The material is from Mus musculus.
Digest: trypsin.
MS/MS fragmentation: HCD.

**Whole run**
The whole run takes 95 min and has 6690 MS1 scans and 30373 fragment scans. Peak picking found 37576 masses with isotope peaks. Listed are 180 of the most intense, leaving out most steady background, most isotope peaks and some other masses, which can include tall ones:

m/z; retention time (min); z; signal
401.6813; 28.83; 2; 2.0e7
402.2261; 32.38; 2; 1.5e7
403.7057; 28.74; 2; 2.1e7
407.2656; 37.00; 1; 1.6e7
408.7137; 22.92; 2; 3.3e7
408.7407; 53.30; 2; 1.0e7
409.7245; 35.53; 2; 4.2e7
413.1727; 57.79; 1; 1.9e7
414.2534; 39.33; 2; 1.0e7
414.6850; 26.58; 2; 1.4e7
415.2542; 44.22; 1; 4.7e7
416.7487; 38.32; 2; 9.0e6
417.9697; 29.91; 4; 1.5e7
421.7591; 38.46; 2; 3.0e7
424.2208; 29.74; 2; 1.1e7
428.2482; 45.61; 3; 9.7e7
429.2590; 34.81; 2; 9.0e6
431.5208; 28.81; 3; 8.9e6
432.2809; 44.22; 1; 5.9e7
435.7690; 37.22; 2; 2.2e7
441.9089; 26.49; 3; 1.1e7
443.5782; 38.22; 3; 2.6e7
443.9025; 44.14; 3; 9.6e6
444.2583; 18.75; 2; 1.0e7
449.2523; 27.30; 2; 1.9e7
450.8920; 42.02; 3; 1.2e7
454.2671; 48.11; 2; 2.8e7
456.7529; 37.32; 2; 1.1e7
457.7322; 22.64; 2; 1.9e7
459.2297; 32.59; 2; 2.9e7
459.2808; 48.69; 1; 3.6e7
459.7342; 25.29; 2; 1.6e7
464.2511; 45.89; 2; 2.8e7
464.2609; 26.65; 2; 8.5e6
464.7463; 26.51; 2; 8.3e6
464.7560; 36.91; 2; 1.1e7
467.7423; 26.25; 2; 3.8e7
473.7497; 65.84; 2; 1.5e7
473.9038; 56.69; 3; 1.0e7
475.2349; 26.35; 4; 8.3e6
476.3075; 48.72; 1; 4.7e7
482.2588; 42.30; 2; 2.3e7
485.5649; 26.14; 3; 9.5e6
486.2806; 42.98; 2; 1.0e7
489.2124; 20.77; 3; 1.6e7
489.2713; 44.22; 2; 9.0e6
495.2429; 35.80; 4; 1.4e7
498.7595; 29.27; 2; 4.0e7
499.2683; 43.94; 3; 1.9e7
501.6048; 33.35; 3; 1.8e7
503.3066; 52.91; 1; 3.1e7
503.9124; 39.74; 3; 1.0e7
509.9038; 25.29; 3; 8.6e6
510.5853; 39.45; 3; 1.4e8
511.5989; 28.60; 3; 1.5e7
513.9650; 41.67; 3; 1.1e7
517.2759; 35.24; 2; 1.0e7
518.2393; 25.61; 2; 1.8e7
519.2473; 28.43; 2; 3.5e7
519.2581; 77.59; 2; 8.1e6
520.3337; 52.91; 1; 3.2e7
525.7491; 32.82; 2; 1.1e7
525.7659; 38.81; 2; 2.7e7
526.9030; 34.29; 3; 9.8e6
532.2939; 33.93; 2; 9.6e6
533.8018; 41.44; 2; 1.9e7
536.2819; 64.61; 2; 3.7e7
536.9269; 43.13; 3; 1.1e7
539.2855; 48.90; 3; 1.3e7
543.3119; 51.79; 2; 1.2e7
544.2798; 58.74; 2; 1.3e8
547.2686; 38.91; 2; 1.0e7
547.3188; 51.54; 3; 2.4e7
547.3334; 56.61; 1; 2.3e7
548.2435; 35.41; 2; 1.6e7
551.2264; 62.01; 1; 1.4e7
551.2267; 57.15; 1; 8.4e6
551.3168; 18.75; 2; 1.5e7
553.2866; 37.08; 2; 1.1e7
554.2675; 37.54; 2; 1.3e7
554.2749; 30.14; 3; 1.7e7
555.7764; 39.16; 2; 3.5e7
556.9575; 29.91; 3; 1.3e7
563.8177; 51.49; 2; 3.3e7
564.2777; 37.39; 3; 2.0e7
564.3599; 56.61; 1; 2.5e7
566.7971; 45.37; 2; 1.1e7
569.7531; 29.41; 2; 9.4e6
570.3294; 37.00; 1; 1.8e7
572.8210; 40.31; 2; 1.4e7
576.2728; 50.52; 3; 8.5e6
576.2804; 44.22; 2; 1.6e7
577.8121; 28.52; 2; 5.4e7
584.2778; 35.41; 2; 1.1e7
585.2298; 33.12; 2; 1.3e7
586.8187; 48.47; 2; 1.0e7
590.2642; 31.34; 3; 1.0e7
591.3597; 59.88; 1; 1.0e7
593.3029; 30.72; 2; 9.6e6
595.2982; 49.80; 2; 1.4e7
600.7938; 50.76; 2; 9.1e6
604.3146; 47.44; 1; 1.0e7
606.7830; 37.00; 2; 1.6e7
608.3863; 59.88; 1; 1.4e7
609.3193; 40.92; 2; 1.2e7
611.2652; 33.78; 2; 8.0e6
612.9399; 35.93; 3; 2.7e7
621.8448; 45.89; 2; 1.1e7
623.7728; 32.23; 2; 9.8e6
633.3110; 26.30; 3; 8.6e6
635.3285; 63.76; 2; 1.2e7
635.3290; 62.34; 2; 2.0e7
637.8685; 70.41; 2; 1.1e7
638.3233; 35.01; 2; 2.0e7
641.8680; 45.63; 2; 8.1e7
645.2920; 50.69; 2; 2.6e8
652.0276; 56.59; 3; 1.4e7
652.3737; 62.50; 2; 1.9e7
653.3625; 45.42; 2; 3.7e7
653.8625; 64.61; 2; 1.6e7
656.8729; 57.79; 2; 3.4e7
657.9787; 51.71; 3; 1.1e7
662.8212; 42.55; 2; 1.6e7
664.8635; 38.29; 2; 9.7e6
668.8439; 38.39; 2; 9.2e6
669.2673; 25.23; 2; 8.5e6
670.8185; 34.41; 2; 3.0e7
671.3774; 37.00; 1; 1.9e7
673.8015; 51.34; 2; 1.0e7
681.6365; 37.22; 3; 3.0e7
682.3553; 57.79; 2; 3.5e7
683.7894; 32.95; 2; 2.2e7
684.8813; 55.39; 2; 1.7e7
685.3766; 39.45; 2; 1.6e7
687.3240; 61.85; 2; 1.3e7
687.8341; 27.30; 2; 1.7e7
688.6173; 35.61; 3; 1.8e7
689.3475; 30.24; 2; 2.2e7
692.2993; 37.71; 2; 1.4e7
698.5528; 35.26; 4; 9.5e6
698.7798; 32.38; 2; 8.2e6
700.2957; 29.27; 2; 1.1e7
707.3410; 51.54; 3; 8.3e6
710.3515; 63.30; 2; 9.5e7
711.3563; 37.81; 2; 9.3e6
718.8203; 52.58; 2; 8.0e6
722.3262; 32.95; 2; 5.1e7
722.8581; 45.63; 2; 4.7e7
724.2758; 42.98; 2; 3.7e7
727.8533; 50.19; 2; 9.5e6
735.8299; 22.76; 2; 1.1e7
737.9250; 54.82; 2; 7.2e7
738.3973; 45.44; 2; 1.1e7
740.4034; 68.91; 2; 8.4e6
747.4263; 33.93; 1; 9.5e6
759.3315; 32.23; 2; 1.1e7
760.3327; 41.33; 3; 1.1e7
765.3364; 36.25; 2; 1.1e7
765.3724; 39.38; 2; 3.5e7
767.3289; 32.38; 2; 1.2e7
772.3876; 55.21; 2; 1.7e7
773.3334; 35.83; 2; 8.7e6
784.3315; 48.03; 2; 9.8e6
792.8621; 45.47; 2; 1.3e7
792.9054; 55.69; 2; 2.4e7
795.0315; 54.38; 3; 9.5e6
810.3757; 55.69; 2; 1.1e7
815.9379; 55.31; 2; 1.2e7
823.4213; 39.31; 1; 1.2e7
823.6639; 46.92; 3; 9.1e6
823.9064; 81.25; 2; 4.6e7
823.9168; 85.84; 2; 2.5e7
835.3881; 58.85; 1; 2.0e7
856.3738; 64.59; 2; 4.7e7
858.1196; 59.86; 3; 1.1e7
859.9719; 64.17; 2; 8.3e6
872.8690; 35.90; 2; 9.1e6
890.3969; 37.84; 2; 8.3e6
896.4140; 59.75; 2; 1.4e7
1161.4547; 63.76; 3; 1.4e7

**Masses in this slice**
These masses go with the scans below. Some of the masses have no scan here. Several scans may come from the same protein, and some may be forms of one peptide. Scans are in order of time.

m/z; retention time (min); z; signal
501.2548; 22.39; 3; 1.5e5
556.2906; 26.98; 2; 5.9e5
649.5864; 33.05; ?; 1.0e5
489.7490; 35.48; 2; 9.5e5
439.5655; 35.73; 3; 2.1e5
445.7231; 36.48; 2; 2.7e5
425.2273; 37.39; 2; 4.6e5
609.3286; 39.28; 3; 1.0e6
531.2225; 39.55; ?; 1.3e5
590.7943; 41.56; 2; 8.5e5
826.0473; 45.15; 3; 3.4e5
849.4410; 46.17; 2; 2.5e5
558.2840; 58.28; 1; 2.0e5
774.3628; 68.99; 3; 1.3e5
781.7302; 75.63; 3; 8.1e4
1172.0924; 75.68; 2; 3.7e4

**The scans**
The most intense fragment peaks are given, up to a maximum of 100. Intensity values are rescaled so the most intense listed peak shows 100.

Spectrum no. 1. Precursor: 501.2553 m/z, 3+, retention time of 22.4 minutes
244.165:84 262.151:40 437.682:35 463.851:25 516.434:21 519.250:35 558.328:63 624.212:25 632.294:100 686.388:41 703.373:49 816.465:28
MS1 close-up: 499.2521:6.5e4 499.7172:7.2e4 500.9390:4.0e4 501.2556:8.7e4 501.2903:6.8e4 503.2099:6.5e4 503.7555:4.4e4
Shortlist:
#1 KATDTDPSQVSQPK (90%)
Fragment annotation: 244.165: y2, 558.328: y5, 686.388: y6, 632.294: b6

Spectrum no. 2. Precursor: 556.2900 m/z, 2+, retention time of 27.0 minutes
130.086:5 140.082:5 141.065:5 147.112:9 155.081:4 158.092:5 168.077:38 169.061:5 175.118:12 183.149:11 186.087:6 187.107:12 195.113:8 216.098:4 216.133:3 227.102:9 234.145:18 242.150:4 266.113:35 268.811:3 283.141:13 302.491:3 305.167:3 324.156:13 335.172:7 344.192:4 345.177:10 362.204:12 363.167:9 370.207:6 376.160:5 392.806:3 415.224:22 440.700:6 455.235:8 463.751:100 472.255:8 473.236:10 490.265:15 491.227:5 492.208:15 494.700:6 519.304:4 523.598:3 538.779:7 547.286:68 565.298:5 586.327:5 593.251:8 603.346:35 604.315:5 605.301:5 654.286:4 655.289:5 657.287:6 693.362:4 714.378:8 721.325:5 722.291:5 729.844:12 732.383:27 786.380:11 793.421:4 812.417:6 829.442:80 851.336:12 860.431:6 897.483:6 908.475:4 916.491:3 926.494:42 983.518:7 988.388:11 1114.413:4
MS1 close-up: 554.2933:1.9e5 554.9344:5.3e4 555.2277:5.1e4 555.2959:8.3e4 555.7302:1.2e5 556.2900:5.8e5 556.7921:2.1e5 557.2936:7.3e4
Shortlist:
#1 QGPPELQQSK (99%)
Fragment annotation: 147.112: y1, 234.145: y2, 362.204: y3, 490.265: y4, 603.346: y5, 732.383: y6, 829.442: y7, 415.224: y7^2, 926.494: y8, 463.751: y8^2, 983.518: y9, 186.087: b2, 283.141: b3, 130.086: y1-NH3, 216.133: y2-H2O, 344.192: y3-H2O, 345.177: y3-NH3, 472.255: y4-H2O, 473.236: y4-NH3, 714.378: y6-H2O, 812.417: y7-NH3, 908.475: y8-H2O, 455.235: y8-NH3^2, 168.077: b2-H2O, 169.061: b2-NH3, 266.113: b3-NH3, 363.167: b4-NH3, 491.227: b5-H2O, 492.208: b5-NH3, 604.315: b6-H2O, 860.431: b8-H2O, 158.092: a2, 547.286: precursor-H2O^2, 155.081: internal GP, 195.113: internal PP, 216.098: internal QS, 227.102: internal PE, 242.150: internal LQ, 324.156: internal PPE, 370.207: internal LQQ, 565.298: internal PPELQ

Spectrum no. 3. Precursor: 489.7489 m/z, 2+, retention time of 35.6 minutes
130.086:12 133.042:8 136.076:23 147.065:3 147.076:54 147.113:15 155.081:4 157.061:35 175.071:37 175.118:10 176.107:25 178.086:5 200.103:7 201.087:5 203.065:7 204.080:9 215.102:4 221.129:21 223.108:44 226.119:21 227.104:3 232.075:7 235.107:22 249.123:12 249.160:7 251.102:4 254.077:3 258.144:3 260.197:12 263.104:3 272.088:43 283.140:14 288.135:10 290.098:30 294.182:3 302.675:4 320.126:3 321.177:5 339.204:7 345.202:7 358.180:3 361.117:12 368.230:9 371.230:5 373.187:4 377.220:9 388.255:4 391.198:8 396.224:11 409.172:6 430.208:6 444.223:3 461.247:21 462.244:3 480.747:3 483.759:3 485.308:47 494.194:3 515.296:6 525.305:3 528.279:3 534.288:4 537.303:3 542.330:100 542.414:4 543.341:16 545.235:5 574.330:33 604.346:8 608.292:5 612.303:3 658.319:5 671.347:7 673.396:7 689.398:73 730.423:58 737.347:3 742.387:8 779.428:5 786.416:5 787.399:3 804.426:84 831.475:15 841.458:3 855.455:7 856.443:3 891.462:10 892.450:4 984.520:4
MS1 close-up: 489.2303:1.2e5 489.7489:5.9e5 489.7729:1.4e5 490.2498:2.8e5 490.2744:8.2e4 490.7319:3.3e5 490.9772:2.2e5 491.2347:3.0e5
Shortlist:
#1 SSDFGPQIK (99%)
Fragment annotation: 147.113: y1, 260.197: y2, 388.255: y3, 485.308: y4, 542.330: y5, 689.398: y6, 345.202: y6^2, 804.426: y7, 891.462: y8, 175.071: b2, 290.098: b3, 130.086: y1-NH3, 371.230: y3-NH3, 525.305: y5-NH3, 786.416: y7-H2O, 787.399: y7-NH3, 157.061: b2-H2O, 272.088: b3-H2O, 147.076: a2, 480.747: precursor-H2O^2, 155.081: internal GP, 203.065: internal SD, 226.119: internal PQ, 235.107: internal DF-CO, 263.104: internal DF, 283.140: internal GPQ, 320.126: internal DFG, 339.204: internal PQI, 396.224: internal GPQI, 430.208: internal FGPQ

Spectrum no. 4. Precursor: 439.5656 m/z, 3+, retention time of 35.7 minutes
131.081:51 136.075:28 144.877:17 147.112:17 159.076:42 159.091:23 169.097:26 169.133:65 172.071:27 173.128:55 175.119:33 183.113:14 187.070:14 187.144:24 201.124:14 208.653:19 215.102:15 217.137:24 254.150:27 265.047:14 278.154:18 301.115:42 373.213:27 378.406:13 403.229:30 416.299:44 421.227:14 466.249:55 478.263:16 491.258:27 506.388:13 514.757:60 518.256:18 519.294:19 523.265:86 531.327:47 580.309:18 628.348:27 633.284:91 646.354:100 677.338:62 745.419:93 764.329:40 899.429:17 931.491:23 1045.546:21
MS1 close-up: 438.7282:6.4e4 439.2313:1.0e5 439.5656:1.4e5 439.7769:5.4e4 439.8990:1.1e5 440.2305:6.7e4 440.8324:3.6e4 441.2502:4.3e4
Shortlist:
#1 GTINGEVDDLRK (99%)
Fragment annotation: 147.112: y1, 416.299: y3, 208.653: y3^2, 531.327: y4, 646.354: y5, 745.419: y6, 373.213: y6^2, 931.491: y8, 466.249: y8^2, 1045.546: y9, 523.265: y9^2, 159.076: b2, 628.348: y5-H2O, 514.757: y9-NH3^2, 254.150: b3-H2O, 131.081: a2, 172.071: internal NG, 187.070: internal GE, 215.102: internal VD, 301.115: internal NGE

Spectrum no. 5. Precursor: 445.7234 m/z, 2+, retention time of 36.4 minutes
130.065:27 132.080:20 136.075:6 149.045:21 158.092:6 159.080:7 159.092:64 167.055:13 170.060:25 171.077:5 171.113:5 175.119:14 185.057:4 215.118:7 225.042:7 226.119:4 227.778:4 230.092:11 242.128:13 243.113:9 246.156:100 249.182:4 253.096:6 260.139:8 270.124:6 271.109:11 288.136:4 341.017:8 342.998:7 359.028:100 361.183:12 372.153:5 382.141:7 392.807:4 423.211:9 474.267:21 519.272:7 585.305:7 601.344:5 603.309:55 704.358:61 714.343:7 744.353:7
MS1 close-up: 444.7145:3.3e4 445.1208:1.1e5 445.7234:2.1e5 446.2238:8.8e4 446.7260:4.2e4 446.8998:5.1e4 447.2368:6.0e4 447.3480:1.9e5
Shortlist:
#1 WTELDAR (99%)
Fragment annotation: 175.119: y1, 246.156: y2, 361.183: y3, 474.267: y4, 603.309: y5, 704.358: y6, 288.136: b2, 158.092: y1-NH3, 585.305: y5-H2O, 270.124: b2-H2O, 260.139: a2, 159.092: Imm-W

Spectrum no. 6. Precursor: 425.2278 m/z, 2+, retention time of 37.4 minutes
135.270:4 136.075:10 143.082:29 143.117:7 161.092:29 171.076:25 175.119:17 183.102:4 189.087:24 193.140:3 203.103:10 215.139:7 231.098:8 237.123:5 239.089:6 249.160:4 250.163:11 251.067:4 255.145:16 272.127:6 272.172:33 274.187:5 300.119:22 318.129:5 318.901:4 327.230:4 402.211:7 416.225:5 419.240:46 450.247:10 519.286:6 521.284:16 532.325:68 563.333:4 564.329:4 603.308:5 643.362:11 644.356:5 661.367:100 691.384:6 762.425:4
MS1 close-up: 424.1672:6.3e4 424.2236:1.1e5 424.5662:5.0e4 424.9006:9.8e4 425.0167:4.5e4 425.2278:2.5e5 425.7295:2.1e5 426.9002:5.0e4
Shortlist:
#1 STEIFPR (99%)
Fragment annotation: 175.119: y1, 272.172: y2, 419.240: y3, 532.325: y4, 661.367: y5, 189.087: b2, 318.129: b3, 255.145: y2-NH3, 402.211: y3-NH3, 643.362: y5-H2O, 171.076: b2-H2O, 300.119: b3-H2O, 161.092: a2, 416.225: precursor-H2O^2, 203.103: internal TE-CO, 231.098: internal TE

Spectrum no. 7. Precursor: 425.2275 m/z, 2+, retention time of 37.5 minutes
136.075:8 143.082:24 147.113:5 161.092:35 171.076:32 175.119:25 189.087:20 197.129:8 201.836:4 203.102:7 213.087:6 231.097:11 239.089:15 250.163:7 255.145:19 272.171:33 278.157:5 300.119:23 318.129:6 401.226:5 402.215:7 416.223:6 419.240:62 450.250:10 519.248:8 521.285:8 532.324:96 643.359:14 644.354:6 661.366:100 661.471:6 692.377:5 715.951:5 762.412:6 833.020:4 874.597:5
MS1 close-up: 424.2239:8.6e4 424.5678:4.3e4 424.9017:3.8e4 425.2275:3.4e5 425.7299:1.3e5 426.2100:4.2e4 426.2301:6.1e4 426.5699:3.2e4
Same precursor as scan 6 and at about the same time. Shared peaks include scan 6's b2, b3, y1, y2, y3, y4 and y5.
Shortlist:
#1 STEIFPR (99%)
Fragment annotation: 175.119: y1, 272.171: y2, 419.240: y3, 532.324: y4, 661.366: y5, 762.412: y6, 189.087: b2, 318.129: b3, 255.145: y2-NH3, 401.226: y3-H2O, 402.215: y3-NH3, 643.359: y5-H2O, 171.076: b2-H2O, 300.119: b3-H2O, 161.092: a2, 416.223: precursor-H2O^2, 203.102: internal TE-CO, 213.087: internal TE-H2O, 231.097: internal TE

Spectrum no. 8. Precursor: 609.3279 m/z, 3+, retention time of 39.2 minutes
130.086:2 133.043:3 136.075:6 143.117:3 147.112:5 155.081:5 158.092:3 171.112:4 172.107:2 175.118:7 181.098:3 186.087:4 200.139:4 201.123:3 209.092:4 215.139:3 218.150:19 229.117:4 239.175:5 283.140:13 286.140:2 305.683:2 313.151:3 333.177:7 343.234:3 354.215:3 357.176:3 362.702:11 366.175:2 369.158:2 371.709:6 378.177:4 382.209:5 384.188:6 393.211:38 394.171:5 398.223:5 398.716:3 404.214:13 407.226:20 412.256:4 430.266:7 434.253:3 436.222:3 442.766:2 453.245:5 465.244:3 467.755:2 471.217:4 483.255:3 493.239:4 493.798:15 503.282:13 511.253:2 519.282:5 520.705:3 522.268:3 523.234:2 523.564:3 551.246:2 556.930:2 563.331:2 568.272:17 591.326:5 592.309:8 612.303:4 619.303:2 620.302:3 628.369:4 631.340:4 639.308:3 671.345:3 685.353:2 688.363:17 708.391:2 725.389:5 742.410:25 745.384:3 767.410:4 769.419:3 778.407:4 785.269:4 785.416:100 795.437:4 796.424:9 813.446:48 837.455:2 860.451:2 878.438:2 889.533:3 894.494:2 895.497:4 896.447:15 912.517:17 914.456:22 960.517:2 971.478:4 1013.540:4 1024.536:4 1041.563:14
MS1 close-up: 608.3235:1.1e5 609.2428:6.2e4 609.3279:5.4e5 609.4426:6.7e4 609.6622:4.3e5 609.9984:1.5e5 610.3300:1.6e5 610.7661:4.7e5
Shortlist:
#1 KTLSPTNAVEPGQVADAK (99%)
Fragment annotation: 147.112: y1, 218.150: y2, 333.177: y3, 404.214: y4, 503.282: y5, 631.340: y6, 688.363: y7, 785.416: y8, 393.211: y8^2, 914.456: y9, 343.234: b3, 430.266: b4, 628.369: b6, 742.410: b7, 371.709: b7^2, 813.446: b8, 407.226: b8^2, 912.517: b9, 1041.563: b10, 130.086: y1-NH3, 200.139: y2-H2O, 201.123: y2-NH3, 767.410: y8-H2O, 896.447: y9-H2O, 412.256: b4-H2O, 305.683: b6-H2O^2, 725.389: b7-NH3, 362.702: b7-H2O^2, 795.437: b8-H2O, 796.424: b8-NH3, 398.223: b8-H2O^2, 398.716: b8-NH3^2, 1024.536: b10-NH3, 143.117: internal AV-CO, 155.081: internal PG, 158.092: internal NA-CO, 171.112: internal AV, 186.087: internal NA, 215.139: internal TL, 229.117: internal VE, 283.140: internal PGQ, 286.140: internal SPT, 313.151: internal PTN, 357.176: internal VADA, 382.209: internal PGQV, 384.188: internal PTNA, 453.245: internal PGQVA, 483.255: internal PTNAV, 568.272: internal PGQVAD, 612.303: internal PTNAVE

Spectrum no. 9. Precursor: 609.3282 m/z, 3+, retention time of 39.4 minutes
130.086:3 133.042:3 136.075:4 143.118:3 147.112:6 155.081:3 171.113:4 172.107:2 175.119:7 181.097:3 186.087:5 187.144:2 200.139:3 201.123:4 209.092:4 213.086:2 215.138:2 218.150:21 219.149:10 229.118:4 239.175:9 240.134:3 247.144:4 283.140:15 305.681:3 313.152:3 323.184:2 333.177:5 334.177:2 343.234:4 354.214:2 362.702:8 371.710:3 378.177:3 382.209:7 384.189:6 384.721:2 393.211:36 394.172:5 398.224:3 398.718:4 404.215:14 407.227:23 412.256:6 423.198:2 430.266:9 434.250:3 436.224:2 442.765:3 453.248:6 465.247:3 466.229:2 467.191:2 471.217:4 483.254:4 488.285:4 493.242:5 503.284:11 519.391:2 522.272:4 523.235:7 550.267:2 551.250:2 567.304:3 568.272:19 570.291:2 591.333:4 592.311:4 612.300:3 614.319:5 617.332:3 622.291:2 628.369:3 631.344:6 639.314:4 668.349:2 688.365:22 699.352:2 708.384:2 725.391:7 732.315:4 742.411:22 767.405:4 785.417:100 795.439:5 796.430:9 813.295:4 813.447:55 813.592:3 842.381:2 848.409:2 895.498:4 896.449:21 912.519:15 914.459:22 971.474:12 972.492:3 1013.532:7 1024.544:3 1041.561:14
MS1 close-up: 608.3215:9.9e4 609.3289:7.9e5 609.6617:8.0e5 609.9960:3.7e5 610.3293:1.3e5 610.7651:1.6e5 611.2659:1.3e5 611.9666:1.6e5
The same precursor as scan 8 and at about the same time. The peaks in common include that scan's y3, y4, y5, y6, y7, y8, y8^2 and y9.
Shortlist:
#1 KTLSPTNAVEPGQVADAK (99%)
Fragment annotation: 147.112: y1, 218.150: y2, 333.177: y3, 404.215: y4, 503.284: y5, 631.344: y6, 688.365: y7, 785.417: y8, 393.211: y8^2, 914.459: y9, 1013.532: y10, 343.234: b3, 430.266: b4, 628.369: b6, 742.411: b7, 371.710: b7^2, 813.447: b8, 407.227: b8^2, 912.519: b9, 1041.561: b10, 130.086: y1-NH3, 200.139: y2-H2O, 201.123: y2-NH3, 614.319: y6-NH3, 767.405: y8-H2O, 896.449: y9-H2O, 412.256: b4-H2O, 305.681: b6-H2O^2, 725.391: b7-NH3, 362.702: b7-H2O^2, 795.439: b8-H2O, 796.430: b8-NH3, 398.224: b8-H2O^2, 398.718: b8-NH3^2, 895.498: b9-NH3, 1024.544: b10-NH3, 143.118: internal AV-CO, 155.081: internal PG, 171.113: internal AV, 186.087: internal NA, 187.144: internal TL-CO, 215.138: internal TL, 229.118: internal VE, 283.140: internal PGQ, 313.152: internal PTN, 382.209: internal PGQV, 384.189: internal PTNA, 453.248: internal PGQVA, 483.254: internal PTNAV, 568.272: internal PGQVAD, 612.300: internal PTNAVE

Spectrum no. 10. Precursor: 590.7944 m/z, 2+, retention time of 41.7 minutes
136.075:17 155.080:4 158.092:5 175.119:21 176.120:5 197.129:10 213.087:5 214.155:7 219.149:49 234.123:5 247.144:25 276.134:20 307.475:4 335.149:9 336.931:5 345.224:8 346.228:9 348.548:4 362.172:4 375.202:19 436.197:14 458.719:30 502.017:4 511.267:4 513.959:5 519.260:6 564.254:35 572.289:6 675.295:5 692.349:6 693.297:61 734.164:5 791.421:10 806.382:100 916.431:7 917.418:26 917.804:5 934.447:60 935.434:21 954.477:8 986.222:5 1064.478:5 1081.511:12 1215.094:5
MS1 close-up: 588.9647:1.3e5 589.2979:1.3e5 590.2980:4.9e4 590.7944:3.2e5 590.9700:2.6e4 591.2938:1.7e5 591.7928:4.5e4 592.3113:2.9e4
Shortlist:
#1 VFQLEQTC(+57.02)R (99%)
Fragment annotation: 175.119: y1, 335.149: y2, 436.197: y3, 564.254: y4, 693.297: y5, 806.382: y6, 934.447: y7, 1081.511: y8, 247.144: b2, 375.202: b3, 158.092: y1-NH3, 916.431: y7-H2O, 917.418: y7-NH3, 458.719: y7-H2O^2, 1064.478: y8-NH3, 219.149: a2, 276.134: internal FQ

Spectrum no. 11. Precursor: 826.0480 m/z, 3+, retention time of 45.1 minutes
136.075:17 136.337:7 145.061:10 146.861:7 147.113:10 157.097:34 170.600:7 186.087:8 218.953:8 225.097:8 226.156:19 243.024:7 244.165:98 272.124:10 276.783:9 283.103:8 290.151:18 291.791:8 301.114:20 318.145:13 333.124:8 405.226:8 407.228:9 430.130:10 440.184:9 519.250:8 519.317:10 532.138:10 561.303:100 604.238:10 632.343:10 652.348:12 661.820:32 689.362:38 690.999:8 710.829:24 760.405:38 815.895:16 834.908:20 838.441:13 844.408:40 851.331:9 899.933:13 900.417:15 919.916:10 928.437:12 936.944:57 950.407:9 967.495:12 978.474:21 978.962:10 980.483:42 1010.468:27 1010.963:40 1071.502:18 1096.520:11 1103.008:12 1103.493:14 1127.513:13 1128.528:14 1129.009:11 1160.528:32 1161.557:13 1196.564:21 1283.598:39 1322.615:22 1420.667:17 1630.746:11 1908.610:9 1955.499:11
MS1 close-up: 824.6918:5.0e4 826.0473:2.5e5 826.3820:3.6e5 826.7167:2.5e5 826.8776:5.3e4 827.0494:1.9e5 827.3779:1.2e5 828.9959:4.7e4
Shortlist:
#1 GVDGQM(+15.99)GQGPIHSSEGYAGAPGYPK (99%)
Fragment annotation: 147.113: y1, 244.165: y2, 407.228: y3, 561.303: y5, 632.343: y6, 689.362: y7, 760.405: y8, 980.483: y10, 1196.564: y12, 1283.598: y13, 1420.667: y14, 710.829: y14^2, 815.895: y16^2, 844.408: y17^2, 936.944: y19^2, 1010.468: y20^2, 1103.008: y22^2, 1160.528: y23^2, 157.097: b2, 272.124: b3, 604.238: b6, 226.156: y2-H2O, 899.933: y18-NH3^2, 928.437: y19-NH3^2, 1128.528: y23-CH4SO^2, 440.184: b5-NH3, 186.087: internal GQ, 225.097: internal HS, 301.114: internal DGQ, 318.145: internal PGY, 333.124: internal GQM(+15.99), 405.226: internal GPIH, 136.075: Imm-Y, 1010.963: y20^2+i

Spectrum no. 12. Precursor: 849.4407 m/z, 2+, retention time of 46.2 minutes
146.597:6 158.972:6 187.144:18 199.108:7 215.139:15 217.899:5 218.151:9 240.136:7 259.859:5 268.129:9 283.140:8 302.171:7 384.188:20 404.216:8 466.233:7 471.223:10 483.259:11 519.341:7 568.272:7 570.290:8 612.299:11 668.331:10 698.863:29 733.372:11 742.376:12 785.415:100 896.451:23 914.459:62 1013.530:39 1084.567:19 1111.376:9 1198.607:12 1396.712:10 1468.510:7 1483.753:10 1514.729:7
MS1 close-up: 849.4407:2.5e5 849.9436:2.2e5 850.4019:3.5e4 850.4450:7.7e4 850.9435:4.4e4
Compared with scan 8, the neutral mass is about 128.10 Da lighter. Shared peaks include that scan's y2, y4, y8 and y9. Shifted by that mass: that scan's b3 to 215.139 (b2 here), b4 to 302.171 (b3 here).
Shortlist:
#1 TLSPTNAVEPGQVADAK (99%)
Fragment annotation: 218.151: y2, 404.216: y4, 785.415: y8, 914.459: y9, 1013.530: y10, 1084.567: y11, 1198.607: y12, 1396.712: y14, 698.863: y14^2, 1483.753: y15, 742.376: y15^2, 215.139: b2, 302.171: b3, 733.372: y15-H2O^2, 668.331: b7-NH3, 896.451: b9-NH3, 187.144: a2, 199.108: internal PT, 283.140: internal PGQ, 384.188: internal PTNA, 483.259: internal PTNAV, 568.272: internal PGQVAD, 612.299: internal PTNAVE

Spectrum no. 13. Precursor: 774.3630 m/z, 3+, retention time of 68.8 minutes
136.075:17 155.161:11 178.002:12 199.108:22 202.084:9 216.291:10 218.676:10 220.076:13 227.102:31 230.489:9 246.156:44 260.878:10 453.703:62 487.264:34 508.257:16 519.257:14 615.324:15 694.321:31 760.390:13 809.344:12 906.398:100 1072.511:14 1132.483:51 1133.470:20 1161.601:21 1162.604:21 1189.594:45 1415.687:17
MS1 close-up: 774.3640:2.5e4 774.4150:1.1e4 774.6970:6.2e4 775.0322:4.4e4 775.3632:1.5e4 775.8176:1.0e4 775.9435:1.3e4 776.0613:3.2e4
Shortlist:
#1 LDNEFDRLSVPEPDADFDAR (90%)
Fragment annotation: 246.156: y2, 508.257: y4, 694.321: y6, 809.344: y7, 906.398: y8, 453.703: y8^2, 1132.483: y10, 1189.594: b10, 1415.687: b12, 1072.511: b9-H2O, 1161.601: a10, 199.108: internal PE-CO, 227.102: internal PE, 1162.604: a10+i

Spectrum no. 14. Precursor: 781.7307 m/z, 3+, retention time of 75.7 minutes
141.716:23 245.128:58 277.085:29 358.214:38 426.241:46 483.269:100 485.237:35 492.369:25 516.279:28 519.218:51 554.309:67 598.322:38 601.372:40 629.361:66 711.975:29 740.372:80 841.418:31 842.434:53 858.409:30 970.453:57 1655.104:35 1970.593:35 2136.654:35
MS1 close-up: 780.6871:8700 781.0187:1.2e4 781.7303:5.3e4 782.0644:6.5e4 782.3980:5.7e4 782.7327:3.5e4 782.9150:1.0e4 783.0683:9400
Shortlist:
#1 TGLPFLPGSSGVIM(+15.99)ETGEAGPPGR (90%)
Fragment annotation: 426.241: y4, 483.269: y5, 554.309: y6, 740.372: y8, 841.418: y9, 970.453: y10, 516.279: b5, 629.361: b6, 601.372: a6, 245.128: internal PF, 277.085: internal M(+15.99)E, 358.214: internal LPF, 485.237: internal PGSSGV

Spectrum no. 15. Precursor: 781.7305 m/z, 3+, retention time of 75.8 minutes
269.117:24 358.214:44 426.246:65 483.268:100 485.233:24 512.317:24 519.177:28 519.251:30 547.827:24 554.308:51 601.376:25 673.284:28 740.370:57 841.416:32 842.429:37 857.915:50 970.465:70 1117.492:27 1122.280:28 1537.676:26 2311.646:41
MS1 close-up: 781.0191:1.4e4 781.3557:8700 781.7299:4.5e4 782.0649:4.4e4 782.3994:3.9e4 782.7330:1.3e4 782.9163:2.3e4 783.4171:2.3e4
The same precursor as scan 14 and at about the same time. Recurring here: that scan's y4, y5, y6, y8, y9 and y10.
Shortlist:
#1 TGLPFLPGSSGVIM(+15.99)ETGEAGPPGR (90%)
Fragment annotation: 426.246: y4, 483.268: y5, 554.308: y6, 740.370: y8, 841.416: y9, 970.465: y10, 1117.492: y11, 857.915: y18^2, 358.214: internal LPF, 485.233: internal PGSSGV

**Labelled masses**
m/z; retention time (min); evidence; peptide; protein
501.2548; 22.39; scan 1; KATDTDPSQVSQPK; Emilin2
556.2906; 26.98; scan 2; QGPPELQQSK; Emilin2
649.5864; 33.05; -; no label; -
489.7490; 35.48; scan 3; SSDFGPQIK; Emilin2
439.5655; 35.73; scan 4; GTINGEVDDLRK; Emilin2
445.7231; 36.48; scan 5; WTELDAR; Emilin2
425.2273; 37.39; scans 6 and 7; STEIFPR; Alkal1
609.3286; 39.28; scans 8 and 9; KTLSPTNAVEPGQVADAK; Emilin2
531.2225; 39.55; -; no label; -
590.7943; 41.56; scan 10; VFQLEQTC(+57.02)R; Emilin2
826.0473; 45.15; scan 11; GVDGQM(+15.99)GQGPIHSSEGYAGAPGYPK; Emilin2
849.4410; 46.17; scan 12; TLSPTNAVEPGQVADAK; Emilin2
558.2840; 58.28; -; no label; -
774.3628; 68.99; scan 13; LDNEFDRLSVPEPDADFDAR; Emilin2
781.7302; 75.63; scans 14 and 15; TGLPFLPGSSGVIM(+15.99)ETGEAGPPGR; Emilin2
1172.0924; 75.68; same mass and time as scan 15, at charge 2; TGLPFLPGSSGVIM(+15.99)ETGEAGPPGR; Emilin2

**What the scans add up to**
- Scans 1, 2, 3, 4, 5, 8, 9, 10, 11, 12, 13, 14 and 15: 11 peptides of EMILIN-2 (Emilin2, Q8K482). These scans cover residues 145-186, 407-415, 435-461, 482-493, 705-713, 854-877 and 888-912 of its 1074 residues.